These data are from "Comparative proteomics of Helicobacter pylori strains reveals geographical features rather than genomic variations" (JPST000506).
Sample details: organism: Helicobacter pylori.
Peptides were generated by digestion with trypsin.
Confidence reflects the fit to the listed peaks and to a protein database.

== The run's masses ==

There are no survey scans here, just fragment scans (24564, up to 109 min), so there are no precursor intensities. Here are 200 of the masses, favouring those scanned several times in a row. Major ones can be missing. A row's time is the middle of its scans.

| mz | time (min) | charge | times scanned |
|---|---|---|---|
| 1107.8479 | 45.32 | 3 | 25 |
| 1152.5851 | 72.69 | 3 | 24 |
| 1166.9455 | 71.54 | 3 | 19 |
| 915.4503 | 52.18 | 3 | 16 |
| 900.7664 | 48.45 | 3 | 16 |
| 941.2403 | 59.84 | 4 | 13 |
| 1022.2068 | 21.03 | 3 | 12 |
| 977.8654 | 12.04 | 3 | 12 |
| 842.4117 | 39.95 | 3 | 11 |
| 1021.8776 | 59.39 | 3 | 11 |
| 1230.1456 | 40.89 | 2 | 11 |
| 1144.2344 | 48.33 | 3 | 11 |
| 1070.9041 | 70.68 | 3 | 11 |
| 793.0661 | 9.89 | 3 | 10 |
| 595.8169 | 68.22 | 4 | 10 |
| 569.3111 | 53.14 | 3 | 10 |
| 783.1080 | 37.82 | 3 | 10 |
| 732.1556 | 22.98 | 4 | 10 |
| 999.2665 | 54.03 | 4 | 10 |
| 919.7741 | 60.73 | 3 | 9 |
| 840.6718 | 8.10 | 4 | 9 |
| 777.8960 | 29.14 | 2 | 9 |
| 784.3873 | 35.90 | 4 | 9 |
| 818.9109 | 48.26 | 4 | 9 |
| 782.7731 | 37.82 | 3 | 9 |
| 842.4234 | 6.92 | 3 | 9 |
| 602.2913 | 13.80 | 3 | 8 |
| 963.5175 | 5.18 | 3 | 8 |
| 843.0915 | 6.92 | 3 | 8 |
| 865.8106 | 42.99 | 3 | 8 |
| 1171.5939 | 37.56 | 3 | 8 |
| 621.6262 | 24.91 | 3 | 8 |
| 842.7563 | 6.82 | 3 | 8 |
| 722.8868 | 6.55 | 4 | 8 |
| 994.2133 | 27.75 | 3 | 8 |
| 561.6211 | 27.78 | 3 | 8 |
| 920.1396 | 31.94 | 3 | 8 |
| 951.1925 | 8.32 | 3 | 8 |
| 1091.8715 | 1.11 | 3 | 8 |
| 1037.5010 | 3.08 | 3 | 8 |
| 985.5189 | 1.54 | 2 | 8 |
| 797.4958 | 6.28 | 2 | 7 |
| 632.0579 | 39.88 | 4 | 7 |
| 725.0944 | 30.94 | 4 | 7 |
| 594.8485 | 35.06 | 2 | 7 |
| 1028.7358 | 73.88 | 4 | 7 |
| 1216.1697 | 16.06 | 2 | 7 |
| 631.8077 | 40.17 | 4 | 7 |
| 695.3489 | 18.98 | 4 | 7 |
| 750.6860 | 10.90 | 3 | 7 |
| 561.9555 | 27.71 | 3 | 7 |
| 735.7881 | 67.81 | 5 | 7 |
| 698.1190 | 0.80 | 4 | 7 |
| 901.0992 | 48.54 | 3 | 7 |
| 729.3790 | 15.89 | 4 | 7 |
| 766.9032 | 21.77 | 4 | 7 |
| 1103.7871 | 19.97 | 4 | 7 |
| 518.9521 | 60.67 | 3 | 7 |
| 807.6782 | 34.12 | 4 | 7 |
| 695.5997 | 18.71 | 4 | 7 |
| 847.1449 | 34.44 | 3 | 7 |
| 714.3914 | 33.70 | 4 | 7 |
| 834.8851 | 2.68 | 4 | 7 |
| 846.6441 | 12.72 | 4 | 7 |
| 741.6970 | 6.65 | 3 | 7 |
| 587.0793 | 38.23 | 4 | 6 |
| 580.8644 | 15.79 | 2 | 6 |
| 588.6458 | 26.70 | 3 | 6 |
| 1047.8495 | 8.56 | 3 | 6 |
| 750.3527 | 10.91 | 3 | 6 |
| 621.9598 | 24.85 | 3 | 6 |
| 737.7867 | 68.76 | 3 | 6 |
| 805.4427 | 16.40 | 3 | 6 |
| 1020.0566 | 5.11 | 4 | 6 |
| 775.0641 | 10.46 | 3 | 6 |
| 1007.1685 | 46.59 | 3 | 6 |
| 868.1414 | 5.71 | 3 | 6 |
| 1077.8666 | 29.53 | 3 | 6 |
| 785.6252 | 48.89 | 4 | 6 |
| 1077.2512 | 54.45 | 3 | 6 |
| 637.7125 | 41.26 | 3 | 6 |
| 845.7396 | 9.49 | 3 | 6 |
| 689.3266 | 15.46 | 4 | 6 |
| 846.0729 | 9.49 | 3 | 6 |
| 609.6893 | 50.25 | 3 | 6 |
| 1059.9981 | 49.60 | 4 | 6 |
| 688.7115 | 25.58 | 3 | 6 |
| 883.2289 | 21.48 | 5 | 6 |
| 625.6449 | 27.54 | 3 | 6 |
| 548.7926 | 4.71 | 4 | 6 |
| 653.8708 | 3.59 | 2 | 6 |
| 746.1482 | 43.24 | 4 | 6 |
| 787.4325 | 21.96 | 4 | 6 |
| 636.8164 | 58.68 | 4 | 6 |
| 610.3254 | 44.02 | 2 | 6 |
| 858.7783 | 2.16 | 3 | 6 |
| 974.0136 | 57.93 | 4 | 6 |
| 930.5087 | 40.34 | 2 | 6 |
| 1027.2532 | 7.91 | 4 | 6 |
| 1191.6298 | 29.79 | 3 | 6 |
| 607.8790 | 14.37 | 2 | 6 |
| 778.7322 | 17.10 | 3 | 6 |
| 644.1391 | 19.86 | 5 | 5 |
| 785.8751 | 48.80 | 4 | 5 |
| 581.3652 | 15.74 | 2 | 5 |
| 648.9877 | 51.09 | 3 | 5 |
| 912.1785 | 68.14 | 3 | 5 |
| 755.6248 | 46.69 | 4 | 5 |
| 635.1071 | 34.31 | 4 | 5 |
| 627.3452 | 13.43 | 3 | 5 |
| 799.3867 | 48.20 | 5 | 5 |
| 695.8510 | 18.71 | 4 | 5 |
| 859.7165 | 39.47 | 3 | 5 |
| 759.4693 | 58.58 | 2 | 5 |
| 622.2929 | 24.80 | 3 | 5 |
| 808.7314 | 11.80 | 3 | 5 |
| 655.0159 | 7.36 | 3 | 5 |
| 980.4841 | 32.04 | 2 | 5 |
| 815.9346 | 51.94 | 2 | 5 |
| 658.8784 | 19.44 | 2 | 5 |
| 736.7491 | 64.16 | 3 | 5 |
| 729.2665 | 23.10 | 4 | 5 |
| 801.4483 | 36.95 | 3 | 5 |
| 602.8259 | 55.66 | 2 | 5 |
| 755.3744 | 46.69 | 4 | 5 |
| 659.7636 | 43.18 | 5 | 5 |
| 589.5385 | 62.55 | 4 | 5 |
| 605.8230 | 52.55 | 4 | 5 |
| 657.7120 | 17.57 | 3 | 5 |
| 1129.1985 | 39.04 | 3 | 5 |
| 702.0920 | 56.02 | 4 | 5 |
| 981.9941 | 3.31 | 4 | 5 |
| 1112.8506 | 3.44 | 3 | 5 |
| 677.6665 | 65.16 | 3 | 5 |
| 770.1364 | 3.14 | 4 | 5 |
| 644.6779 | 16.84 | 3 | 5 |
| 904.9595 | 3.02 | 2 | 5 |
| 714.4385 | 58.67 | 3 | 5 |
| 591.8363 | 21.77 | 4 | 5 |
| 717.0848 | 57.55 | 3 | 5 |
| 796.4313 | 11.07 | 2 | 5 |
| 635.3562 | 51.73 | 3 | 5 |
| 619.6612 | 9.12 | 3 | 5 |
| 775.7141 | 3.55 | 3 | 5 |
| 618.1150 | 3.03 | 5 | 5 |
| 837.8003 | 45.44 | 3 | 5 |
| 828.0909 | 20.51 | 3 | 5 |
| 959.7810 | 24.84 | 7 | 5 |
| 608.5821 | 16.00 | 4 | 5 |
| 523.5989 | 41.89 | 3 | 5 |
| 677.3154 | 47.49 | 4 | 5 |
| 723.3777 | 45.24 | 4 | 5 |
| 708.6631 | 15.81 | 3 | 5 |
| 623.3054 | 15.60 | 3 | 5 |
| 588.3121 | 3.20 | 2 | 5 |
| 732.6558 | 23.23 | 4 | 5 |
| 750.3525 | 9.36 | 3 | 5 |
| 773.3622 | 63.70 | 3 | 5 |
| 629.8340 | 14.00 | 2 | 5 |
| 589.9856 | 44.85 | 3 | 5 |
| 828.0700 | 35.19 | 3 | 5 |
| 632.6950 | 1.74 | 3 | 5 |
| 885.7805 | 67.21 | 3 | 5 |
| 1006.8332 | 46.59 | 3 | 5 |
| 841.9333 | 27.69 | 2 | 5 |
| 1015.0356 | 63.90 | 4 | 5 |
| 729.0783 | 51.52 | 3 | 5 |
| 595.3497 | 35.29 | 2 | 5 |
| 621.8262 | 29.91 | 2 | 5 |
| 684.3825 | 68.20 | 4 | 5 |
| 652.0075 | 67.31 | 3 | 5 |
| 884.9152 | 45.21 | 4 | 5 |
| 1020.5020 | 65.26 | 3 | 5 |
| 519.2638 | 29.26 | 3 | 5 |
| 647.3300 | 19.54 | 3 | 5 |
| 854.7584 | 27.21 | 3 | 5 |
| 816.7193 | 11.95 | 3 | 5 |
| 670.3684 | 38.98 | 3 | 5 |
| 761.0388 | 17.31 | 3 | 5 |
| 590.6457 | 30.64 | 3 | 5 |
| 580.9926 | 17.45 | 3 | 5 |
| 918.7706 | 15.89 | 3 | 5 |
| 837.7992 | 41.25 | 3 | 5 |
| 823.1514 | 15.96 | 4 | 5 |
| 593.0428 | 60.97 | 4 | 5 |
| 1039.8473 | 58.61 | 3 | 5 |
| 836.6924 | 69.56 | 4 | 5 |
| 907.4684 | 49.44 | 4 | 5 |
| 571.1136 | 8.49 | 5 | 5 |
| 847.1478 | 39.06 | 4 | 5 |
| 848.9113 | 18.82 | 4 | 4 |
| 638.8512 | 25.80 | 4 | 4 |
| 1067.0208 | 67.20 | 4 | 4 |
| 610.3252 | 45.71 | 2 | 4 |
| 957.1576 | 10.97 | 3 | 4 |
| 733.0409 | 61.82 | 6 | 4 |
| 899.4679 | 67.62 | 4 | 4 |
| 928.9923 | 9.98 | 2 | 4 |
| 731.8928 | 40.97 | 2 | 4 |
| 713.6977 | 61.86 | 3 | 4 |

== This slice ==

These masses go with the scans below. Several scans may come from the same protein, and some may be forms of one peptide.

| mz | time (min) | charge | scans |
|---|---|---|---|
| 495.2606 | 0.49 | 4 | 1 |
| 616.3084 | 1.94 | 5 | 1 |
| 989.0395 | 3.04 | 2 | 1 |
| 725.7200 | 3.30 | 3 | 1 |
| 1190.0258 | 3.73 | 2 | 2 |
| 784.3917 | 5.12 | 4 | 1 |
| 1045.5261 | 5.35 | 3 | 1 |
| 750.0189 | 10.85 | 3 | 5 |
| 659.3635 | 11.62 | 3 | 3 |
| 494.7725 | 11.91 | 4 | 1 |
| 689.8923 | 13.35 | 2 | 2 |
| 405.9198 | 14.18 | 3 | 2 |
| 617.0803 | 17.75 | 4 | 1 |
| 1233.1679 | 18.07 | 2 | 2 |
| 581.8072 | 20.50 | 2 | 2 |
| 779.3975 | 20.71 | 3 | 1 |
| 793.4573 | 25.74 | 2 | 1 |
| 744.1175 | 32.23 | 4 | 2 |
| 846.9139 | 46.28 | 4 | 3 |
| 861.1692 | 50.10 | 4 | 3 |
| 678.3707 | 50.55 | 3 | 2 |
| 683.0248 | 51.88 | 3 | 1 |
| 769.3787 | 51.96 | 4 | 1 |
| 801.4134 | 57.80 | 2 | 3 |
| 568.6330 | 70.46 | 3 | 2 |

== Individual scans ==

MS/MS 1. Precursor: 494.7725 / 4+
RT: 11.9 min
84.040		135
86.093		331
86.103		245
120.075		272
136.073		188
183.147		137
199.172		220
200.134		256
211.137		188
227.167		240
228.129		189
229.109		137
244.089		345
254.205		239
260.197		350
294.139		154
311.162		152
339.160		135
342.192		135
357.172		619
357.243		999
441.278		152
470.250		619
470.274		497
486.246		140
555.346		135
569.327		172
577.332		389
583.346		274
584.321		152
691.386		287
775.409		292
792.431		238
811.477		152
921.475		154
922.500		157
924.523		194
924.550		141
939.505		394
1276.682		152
Suggested sequence: IIQDLVQNIFTNGYPLK
Assignment confidence: confident
Peak assignments:
- immonium Y, 136.073
- y2, 260.197
- y3, 357.243
- y8++, 470.250
- y5, 577.332
- b5, 583.346
- y6, 691.386
- y7-NH3, 775.409
- y7, 792.431
- y8-H2O, 921.475
- b8, 924.523
- y8, 939.505
- y11-H2O, 1276.682

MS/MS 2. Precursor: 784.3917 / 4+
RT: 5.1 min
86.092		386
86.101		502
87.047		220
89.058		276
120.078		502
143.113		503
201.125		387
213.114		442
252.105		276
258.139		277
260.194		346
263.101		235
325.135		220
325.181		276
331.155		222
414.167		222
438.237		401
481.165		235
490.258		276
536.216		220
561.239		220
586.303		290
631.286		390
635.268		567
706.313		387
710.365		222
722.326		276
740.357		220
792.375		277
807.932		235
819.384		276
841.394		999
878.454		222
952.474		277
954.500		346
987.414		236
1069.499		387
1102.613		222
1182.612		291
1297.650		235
Suggested sequence: [+57.0215]-LSDFDAIASNHVSITPLNLDLTSYDDLK
Assignment confidence: doubtful
Lower-ranked matches: LSD[+57.0215]FDAIASNHVSITPLNLDLTSYDDLK (doubtful); LSDFD[+57.0215]AIASNHVSITPLNLDLTSYDDLK (doubtful)
The site of the modification is ambiguous.
Peak assignments, assuming the first:
- y2, 260.194
- y4, 490.258
- b5, 635.268
- b6, 706.313
- y6-H2O, 722.326
- y6, 740.357
- b7, 819.384
- y7, 841.394
- y9, 1069.499
- y10, 1182.612

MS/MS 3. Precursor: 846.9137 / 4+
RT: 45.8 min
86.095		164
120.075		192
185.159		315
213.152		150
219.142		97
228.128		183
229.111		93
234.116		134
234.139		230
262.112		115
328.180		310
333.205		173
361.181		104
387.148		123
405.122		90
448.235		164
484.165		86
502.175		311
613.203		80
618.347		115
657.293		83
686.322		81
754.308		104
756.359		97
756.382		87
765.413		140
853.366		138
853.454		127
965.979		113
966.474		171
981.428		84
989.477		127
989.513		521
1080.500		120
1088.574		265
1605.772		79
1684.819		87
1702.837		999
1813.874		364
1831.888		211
Suggested sequence: VIDMSSGYLNLNFVEPSSEDIVHSFGVDVSK
Assignment confidence: fairly confident
Peak assignments:
- immonium L/I, 86.095
- y4, 448.235
- b8, 853.366
- y18++, 965.979
- b9, 966.474
- b10, 1080.500
- y15, 1605.772
- y16-H2O, 1684.819
- y16, 1702.837
- y17-H2O, 1813.874
- y17, 1831.888

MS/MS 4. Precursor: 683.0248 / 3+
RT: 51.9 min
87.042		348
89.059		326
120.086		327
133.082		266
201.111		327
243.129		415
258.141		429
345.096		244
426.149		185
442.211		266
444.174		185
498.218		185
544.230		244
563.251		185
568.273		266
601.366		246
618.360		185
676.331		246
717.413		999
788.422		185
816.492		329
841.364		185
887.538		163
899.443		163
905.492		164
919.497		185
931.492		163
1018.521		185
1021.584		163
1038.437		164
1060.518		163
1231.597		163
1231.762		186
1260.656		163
Suggested sequence: GDFLELLVNDDVVETIQK
Assignment confidence: tentative
Peak assignments:
- y2-NH3, 258.141
- int VNDD, 444.174
- b5-H2O, 544.230
- y6, 717.413
- b7, 788.422
- y7, 816.492
- y8, 931.492
- b11, 1231.597

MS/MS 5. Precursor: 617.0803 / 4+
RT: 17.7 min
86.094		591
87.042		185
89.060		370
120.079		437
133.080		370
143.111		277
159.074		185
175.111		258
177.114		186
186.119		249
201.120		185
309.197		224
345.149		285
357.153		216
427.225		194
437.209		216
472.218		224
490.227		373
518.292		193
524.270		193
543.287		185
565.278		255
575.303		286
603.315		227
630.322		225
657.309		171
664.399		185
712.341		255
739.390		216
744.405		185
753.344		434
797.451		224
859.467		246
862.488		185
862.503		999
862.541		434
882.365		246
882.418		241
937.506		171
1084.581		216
Suggested sequence: TALQELTQAQFC[+57.0215]VIPTYQLLK
Assignment confidence: tentative
Peak assignments:
- immonium L/I, 86.094
- immonium F, 120.079
- int PTYQ, 490.227
- b5, 543.287
- int PTYQL, 603.315
- y5, 664.399
- b7-H2O, 739.390
- y7, 862.503
- b10, 1084.581

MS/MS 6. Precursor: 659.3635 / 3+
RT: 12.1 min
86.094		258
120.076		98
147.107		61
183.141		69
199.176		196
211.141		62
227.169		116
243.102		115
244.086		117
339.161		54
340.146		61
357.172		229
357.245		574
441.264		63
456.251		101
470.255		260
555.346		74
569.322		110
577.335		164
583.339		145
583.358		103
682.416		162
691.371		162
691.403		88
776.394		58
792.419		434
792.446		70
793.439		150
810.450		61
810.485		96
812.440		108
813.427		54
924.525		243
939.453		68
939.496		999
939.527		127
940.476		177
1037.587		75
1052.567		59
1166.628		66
Same neutral mass as scan 1, in a different charge state and at about the same time. Recurring here: scan 1's b5, b8, y3, y5, y6, y7 and y8.
Suggested sequence: IIQDLVQNIFTNGYPLK
Assignment confidence: confident
Peak assignments:
- immonium L/I, 86.094
- a2, 199.176
- int PL, 211.141
- int IQD, 357.172
- y3, 357.245
- b4, 470.255
- a5, 555.346
- y5, 577.335
- b5, 583.339
- b6, 682.416
- y6, 691.371
- y7, 792.419
- b7-H2O, 792.446
- b7-NH3, 793.439
- b7, 810.485
- b8, 924.525
- y8, 939.496
- b9, 1037.587
- y9, 1052.567
- y10, 1166.628

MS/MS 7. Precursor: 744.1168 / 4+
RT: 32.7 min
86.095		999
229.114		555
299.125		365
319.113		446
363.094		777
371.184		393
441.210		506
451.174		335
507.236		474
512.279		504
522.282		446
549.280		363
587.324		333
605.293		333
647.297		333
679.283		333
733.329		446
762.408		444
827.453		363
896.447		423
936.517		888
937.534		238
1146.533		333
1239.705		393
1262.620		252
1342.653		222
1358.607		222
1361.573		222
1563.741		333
Suggested sequence: no peptide assigned

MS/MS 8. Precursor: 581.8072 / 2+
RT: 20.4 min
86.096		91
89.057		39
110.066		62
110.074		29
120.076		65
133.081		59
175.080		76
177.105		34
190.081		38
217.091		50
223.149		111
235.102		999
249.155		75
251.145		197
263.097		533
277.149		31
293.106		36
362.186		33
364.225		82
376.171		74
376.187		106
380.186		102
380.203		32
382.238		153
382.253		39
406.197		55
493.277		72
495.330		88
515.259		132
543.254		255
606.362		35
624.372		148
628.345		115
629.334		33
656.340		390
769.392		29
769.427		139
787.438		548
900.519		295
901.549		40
Suggested sequence: DFLYELHII
Assignment confidence: confident
Peak assignments:
- immonium L/I, 86.096
- b3, 376.187
- int LYE, 406.197
- int ELHI, 493.277
- y4, 495.330
- int YELH, 543.254
- y5-H2O, 606.362
- y5, 624.372
- y6-H2O, 769.427
- y6, 787.438
- y7, 900.519

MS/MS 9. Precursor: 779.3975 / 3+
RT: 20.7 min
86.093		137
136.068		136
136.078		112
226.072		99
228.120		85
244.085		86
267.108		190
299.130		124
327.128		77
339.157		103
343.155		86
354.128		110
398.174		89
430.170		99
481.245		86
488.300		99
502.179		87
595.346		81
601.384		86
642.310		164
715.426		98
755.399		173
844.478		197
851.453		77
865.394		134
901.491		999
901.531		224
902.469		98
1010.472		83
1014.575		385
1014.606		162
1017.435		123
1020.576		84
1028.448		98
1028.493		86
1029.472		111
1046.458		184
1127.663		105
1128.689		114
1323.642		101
Suggested sequence: no reliable match

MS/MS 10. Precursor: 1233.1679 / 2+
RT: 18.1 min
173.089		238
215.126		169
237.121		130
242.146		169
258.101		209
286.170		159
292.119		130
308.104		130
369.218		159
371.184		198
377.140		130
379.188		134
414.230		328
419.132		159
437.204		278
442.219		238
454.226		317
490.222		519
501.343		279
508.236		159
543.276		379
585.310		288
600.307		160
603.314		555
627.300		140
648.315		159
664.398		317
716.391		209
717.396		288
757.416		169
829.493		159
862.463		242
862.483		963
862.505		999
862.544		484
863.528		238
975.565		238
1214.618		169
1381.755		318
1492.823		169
Suggested sequence: TALQELTQAQFC[+57.0215]VIPTYQLLK
Assignment confidence: fairly confident
Peak assignments:
- b2, 173.089
- b4, 414.230
- y4, 501.343
- b5, 543.276
- int PTYQL, 603.314
- y5, 664.398
- int PTYQLL, 716.391
- b7, 757.416
- y7, 862.505
- b11-NH3, 1214.618
- y11, 1381.755

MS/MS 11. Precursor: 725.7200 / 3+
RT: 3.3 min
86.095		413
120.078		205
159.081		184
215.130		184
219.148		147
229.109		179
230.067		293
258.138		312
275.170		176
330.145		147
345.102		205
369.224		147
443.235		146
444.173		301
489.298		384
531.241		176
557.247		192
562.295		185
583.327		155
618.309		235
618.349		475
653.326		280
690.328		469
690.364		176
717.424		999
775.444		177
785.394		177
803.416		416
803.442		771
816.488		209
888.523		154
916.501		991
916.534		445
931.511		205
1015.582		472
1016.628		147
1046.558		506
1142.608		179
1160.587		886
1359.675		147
Suggested sequence: KGDFLELLVNDDVVETIQK
Assignment confidence: confident
Peak assignments:
- immonium L/I, 86.095
- immonium F, 120.078
- y2, 275.170
- int NDD, 345.102
- int VNDD, 444.173
- y4, 489.298
- y5, 618.349
- y6, 717.424
- b7, 803.442
- y7, 816.488
- a8, 888.523
- b8, 916.501
- y8, 931.511
- b9, 1015.582
- y10, 1160.587
- b12, 1359.675

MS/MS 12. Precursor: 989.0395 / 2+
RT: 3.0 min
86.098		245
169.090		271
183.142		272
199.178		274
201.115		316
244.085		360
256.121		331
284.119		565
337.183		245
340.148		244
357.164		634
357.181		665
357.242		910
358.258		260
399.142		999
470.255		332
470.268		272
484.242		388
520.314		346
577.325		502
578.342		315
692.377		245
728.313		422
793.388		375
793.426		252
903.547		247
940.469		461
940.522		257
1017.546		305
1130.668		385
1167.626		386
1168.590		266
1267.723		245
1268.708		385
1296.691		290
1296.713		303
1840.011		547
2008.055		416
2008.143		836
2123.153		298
Compared with scan 6, the neutral mass is about 1.00 Da heavier. The peaks in common include scan 6's b4, y3 and y5. Shifted by that mass: that scan's y10 to 1167.626.
Suggested sequence: IIQDLVQNIFTN[+0.9840]GYPLK
Assignment confidence: fairly confident
Peak assignments:
- immonium L/I, 86.098
- a2, 199.178
- y3, 357.242
- b4, 470.255
- y4, 520.314
- y5, 577.325
- y7, 793.388
- b7-NH3, 793.426
- y8, 940.469
- y10, 1167.626
- b11-H2O, 1267.723
- b11-NH3, 1268.708

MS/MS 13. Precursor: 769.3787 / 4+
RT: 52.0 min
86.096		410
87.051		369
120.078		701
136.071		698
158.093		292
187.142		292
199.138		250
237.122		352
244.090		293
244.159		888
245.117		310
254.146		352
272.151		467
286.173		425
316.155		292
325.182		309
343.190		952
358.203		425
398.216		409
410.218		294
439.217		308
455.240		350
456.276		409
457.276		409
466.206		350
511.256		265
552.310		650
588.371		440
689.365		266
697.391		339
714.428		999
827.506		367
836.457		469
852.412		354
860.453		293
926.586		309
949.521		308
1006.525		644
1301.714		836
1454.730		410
Suggested sequence: unknown

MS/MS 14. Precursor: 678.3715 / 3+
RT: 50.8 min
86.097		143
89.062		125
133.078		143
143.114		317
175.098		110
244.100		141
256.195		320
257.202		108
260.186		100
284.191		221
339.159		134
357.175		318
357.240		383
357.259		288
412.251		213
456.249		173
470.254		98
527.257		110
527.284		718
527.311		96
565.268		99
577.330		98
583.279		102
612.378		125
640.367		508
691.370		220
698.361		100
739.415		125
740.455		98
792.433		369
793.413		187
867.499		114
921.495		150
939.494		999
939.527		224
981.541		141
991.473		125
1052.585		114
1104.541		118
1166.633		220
Against scan 6, this peptide measures about 57.02 Da heavier. The peaks in common include scan 6's y5, y6, y7, y8, y9 and y10. Moved by the same mass: scan 6's b4 to 527.284, b5 to 640.367, b7 to 867.499, b8 to 981.541.
Suggested sequence: [+57.0215]-IIQDLVQNIFTNGYPLK
Assignment confidence: leaning
Peak assignments:
- immonium L/I, 86.097
- b2, 284.191
- int IQD, 357.175
- b3, 412.251
- int QDLV, 456.249
- y8++, 470.254
- b4, 527.284
- y5, 577.330
- b5, 640.367
- y6, 691.370
- y7, 792.433
- b7, 867.499
- y8-H2O, 921.495
- y8, 939.494
- b8, 981.541
- y9, 1052.585
- y10, 1166.633

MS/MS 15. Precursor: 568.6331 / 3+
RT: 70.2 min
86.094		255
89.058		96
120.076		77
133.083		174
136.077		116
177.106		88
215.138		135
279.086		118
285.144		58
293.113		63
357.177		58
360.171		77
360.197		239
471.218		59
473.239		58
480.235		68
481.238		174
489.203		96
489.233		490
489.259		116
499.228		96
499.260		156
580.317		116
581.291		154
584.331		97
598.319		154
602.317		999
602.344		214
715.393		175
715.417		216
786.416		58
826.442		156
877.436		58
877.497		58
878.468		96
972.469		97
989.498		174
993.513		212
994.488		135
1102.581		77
Suggested sequence: ELANAVIDYLLENAR
Assignment confidence: confident
Peak assignments:
- immonium L/I, 86.094
- immonium Y, 136.077
- a2, 215.138
- int LEN, 357.177
- y3, 360.197
- b5-H2O, 481.238
- y4, 489.233
- b5, 499.260
- b6-H2O, 580.317
- b6-NH3, 581.291
- b6, 598.319
- y5, 602.317
- y6, 715.417
- b8, 826.442
- y7, 878.468
- b9-NH3, 972.469
- b9, 989.498
- y8, 993.513
- b10, 1102.581

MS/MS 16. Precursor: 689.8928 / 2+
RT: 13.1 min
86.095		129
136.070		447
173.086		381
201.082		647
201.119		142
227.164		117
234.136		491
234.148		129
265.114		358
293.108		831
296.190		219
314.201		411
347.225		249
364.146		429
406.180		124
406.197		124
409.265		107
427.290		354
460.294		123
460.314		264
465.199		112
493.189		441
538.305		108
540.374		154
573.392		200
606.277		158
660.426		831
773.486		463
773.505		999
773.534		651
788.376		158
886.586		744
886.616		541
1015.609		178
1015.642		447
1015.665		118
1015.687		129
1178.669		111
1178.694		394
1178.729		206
Suggested sequence: AEYEILSLLISK
Assignment confidence: confident
Peak assignments:
- immonium L/I, 86.095
- b2, 201.082
- y2, 234.148
- int EY-CO, 265.114
- int EY, 293.108
- y3, 347.225
- b3, 364.146
- int YEI, 406.197
- int ILSL, 427.290
- y4, 460.314
- b4, 493.189
- y5, 573.392
- b5, 606.277
- y6, 660.426
- y7, 773.505
- b7-H2O, 788.376
- y8, 886.586
- y9, 1015.642
- y10, 1178.694

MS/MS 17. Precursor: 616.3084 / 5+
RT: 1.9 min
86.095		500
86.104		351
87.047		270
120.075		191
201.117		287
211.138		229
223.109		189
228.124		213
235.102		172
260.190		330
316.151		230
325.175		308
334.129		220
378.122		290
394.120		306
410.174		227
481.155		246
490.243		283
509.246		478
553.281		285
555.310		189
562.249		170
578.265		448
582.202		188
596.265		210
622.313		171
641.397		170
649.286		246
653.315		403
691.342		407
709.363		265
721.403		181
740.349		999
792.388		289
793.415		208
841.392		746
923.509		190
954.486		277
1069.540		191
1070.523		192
Suggested sequence: LSDFDAIASNHVSITPLNLDLTSYDDLK
Assignment confidence: fairly confident
Peak assignments:
- immonium L/I, 86.095
- b3, 316.151
- int SYDD, 481.155
- y4, 490.243
- y25^5, 553.281
- b6, 649.286
- y5, 653.315
- y6, 740.349
- y7, 841.392
- y8, 954.486

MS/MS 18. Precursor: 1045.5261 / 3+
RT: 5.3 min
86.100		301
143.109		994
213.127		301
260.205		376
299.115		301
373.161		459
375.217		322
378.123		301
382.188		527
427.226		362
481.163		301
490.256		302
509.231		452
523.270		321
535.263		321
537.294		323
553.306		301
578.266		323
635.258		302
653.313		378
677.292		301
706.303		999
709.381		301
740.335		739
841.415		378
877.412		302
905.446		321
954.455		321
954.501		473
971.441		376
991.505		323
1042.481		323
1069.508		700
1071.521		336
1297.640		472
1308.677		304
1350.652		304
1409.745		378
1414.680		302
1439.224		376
Suggested sequence: [+57.0215]-LSDFDAIASNHVSITPLNLDLTSYDDLK
Assignment confidence: doubtful
Peak assignments:
- y3, 375.217
- y4, 490.256
- y9++, 535.263
- b5, 635.258
- y5, 653.313
- b6, 706.303
- y6, 740.335
- y9, 1069.508
- b13, 1414.680
- y26++, 1439.224

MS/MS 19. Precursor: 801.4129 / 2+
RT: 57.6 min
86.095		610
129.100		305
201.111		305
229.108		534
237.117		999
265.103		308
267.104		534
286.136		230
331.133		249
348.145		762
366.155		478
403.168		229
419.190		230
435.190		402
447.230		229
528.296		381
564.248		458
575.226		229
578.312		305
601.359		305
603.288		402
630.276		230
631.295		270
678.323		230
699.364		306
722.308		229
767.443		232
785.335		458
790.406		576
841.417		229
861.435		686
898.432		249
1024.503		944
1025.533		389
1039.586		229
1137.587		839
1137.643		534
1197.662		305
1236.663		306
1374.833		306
Suggested sequence: TYTVIYALIEEMR
Assignment confidence: confident
Peak assignments:
- immonium L/I, 86.095
- a2, 237.117
- b3-H2O, 348.145
- y3, 435.190
- y4, 564.248
- b5, 578.312
- y6, 790.406
- y7, 861.435
- y8, 1024.503
- y9, 1137.587
- y10, 1236.663

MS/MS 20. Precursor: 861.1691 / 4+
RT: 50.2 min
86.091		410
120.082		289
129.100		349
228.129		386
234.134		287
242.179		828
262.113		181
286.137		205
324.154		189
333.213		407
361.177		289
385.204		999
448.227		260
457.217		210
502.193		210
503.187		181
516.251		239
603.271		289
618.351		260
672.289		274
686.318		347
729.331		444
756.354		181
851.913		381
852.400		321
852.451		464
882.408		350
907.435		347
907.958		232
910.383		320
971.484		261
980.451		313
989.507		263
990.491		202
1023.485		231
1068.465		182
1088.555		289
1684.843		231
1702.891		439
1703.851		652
Suggested sequence: [+57.0215]-VIDMSSGYLNLNFVEPSSEDIVHSFGVDVSK
Assignment confidence: tentative
Peak assignments:
- immonium F, 120.082
- a1, 129.100
- y3, 333.213
- b3, 385.204
- b4, 516.251
- b5, 603.271
- b6-H2O, 672.289
- b7-H2O, 729.331
- y16++, 851.913
- y17-H2O++, 907.435
- b8, 910.383
- b9, 1023.485
- y16-H2O, 1684.843

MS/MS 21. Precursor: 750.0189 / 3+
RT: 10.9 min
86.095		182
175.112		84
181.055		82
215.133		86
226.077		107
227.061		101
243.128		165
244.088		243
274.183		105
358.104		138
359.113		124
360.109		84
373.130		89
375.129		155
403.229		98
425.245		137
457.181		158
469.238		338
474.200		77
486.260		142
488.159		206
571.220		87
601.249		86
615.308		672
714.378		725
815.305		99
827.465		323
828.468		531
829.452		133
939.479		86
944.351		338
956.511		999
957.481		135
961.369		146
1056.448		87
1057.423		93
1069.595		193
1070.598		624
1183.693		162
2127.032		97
Suggested sequence: no confident match

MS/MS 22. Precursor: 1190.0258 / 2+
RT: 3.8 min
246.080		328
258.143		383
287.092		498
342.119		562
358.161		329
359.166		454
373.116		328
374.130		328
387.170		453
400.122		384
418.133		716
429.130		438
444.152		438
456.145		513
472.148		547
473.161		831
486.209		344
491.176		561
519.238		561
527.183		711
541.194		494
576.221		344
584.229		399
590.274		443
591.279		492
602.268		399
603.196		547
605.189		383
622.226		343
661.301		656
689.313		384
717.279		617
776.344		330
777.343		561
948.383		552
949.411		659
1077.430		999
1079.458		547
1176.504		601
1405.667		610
Suggested sequence: MDGNMAILEDIVEGN[+0.9840]DAANEEK
Assignment confidence: fairly confident
Peak assignments:
- y2-H2O, 258.143
- int LED, 358.161
- b4-H2O, 400.122
- b4, 418.133
- y4, 519.238
- y5, 590.274
- b6-NH3, 603.196
- y6, 661.301
- y7, 776.344
- y9, 948.383
- y10, 1077.430
- y11, 1176.504

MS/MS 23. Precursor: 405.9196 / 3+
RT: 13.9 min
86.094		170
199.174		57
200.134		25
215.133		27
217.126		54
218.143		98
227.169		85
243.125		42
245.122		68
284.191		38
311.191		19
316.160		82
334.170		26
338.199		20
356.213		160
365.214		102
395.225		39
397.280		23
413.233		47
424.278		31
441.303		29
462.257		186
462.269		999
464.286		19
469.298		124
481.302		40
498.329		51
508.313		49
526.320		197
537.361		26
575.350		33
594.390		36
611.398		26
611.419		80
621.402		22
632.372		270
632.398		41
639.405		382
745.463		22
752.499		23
Suggested sequence: IFPLALVSSLR
Assignment confidence: tentative
Peak assignments:
- immonium L/I, 86.094
- int LALV, 397.280
- y4, 462.269
- y9-H2O++, 469.298
- y7, 745.463

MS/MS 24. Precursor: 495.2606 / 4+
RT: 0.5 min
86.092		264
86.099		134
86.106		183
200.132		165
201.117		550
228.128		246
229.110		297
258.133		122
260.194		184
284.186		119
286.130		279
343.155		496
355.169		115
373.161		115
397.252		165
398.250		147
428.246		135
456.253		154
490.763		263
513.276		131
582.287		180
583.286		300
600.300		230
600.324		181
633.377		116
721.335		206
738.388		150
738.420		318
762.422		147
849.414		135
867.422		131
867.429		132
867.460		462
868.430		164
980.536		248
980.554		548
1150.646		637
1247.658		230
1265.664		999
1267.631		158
Suggested sequence: DLNIGSIDGIIEGHFHLK
Assignment confidence: confident
Peak assignments:
- y2, 260.194
- b3, 343.155
- y3, 397.252
- b4, 456.253
- y8++, 490.763
- b5, 513.276
- b6-H2O, 582.287
- b6, 600.300
- b9-H2O, 867.422
- y7, 867.460
- y8, 980.536
- y10, 1150.646
- y11-H2O, 1247.658
- y11, 1265.664

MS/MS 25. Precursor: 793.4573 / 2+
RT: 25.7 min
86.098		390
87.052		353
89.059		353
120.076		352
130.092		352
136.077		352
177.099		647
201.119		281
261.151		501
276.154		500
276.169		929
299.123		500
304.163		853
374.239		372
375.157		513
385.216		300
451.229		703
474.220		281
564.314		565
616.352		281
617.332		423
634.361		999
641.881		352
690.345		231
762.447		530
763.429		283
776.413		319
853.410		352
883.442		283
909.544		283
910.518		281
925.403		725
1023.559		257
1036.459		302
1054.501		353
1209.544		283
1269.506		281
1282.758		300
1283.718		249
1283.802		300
Suggested sequence: [+57.0215]-FVFLLFKPYNLK
Assignment confidence: leaning
Peak assignments:
- immonium L/I, 86.098
- immonium Y, 136.077
- a2, 276.169
- b2, 304.163
- y3, 374.239
- b3, 451.229
- b4, 564.314
- y5-NH3, 617.332
- y5, 634.361
- y10++, 641.881
- y6, 762.447
- y10, 1282.758

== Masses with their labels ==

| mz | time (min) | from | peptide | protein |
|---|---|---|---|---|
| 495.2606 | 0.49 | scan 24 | DLNIGSIDGIIEGHFHLK | UDP-2,3-diacylglucosamine diphosphatase (A0A7K1P102) |
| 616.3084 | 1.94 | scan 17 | LSDFDAIASNHVSITPLNLDLTSYDDLK | surE |
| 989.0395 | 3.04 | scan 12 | IIQDLVQNIFTN[+0.9840]GYPLK | a variant or close relative of surE |
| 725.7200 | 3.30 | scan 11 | KGDFLELLVNDDVVETIQK | a variant or close relative of murC |
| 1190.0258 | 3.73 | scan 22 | MDGNMAILEDIVEGN[+0.9840]DAANEEK | a variant or close relative of Neuraminyllactose-binding hemagglutinin (A0AAD1G3T1) |
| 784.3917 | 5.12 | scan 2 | [+57.0215]-LSDFDAIASNHVSITPLNLDLTSYDDLK (only a guess) | surE, if the peptide is right |
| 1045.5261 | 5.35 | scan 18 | [+57.0215]-LSDFDAIASNHVSITPLNLDLTSYDDLK (only a guess) | surE, if the peptide is right |
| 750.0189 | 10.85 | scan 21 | unassigned | - |
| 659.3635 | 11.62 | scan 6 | IIQDLVQNIFTNGYPLK | a variant or close relative of surE |
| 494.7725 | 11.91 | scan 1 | IIQDLVQNIFTNGYPLK | a variant or close relative of surE |
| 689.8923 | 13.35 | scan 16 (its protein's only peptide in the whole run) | AEYEILSLLISK | arsR (rests on one peptide) |
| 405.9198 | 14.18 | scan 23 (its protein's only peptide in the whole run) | IFPLALVSSLR (uncertain) | yajR, if the peptide is right (rests on one peptide) |
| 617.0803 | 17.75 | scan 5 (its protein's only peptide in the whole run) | TALQELTQAQFC[+57.0215]VIPTYQLLK (uncertain) | rnc, if the peptide is right (rests on one peptide) |
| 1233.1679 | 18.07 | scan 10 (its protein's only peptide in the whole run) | TALQELTQAQFC[+57.0215]VIPTYQLLK | rnc (rests on one peptide) |
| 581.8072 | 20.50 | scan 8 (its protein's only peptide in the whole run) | DFLYELHII | HP0268 domain-containing protein (A0A024C6E8) (rests on one peptide) |
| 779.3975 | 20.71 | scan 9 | unassigned | - |
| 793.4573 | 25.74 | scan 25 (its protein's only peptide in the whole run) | [+57.0215]-FVFLLFKPYNLK (uncertain) | proC, if the peptide is right (rests on one peptide) |
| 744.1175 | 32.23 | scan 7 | unassigned | - |
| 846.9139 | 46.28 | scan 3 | VIDMSSGYLNLNFVEPSSEDIVHSFGVDVSK | a variant or close relative of Neuraminyllactose-binding hemagglutinin (A0AAD1G3T1) |
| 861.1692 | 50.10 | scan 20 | [+57.0215]-VIDMSSGYLNLNFVEPSSEDIVHSFGVDVSK (only a guess) | a variant or close relative of Neuraminyllactose-binding hemagglutinin (A0AAD1G3T1), if the peptide is right |
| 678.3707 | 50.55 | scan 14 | [+57.0215]-IIQDLVQNIFTNGYPLK (uncertain) | a variant or close relative of surE, if the peptide is right |
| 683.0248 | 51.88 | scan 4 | GDFLELLVNDDVVETIQK (uncertain) | a variant or close relative of murC, if the peptide is right |
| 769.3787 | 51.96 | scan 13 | unassigned | - |
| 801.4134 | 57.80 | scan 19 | TYTVIYALIEEMR | infB |
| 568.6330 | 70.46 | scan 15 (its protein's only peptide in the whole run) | ELANAVIDYLLENAR | DUF262 domain-containing protein (A0A7K1P1V9) (rests on one peptide) |

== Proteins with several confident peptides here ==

- Scans 1, 6, 12 and 17: 2 peptides of 5'-nucleotidase SurE (surE, A0AB37UYU7) or of its close relatives. Scans 2, 14 and 18 may belong here too.
- Scans 3 and 22: 2 peptides of Neuraminyllactose-binding hemagglutinin (HPATCC43504_01196, A0AAD1G3T1) or of its close relatives. Scan 20 may belong here too.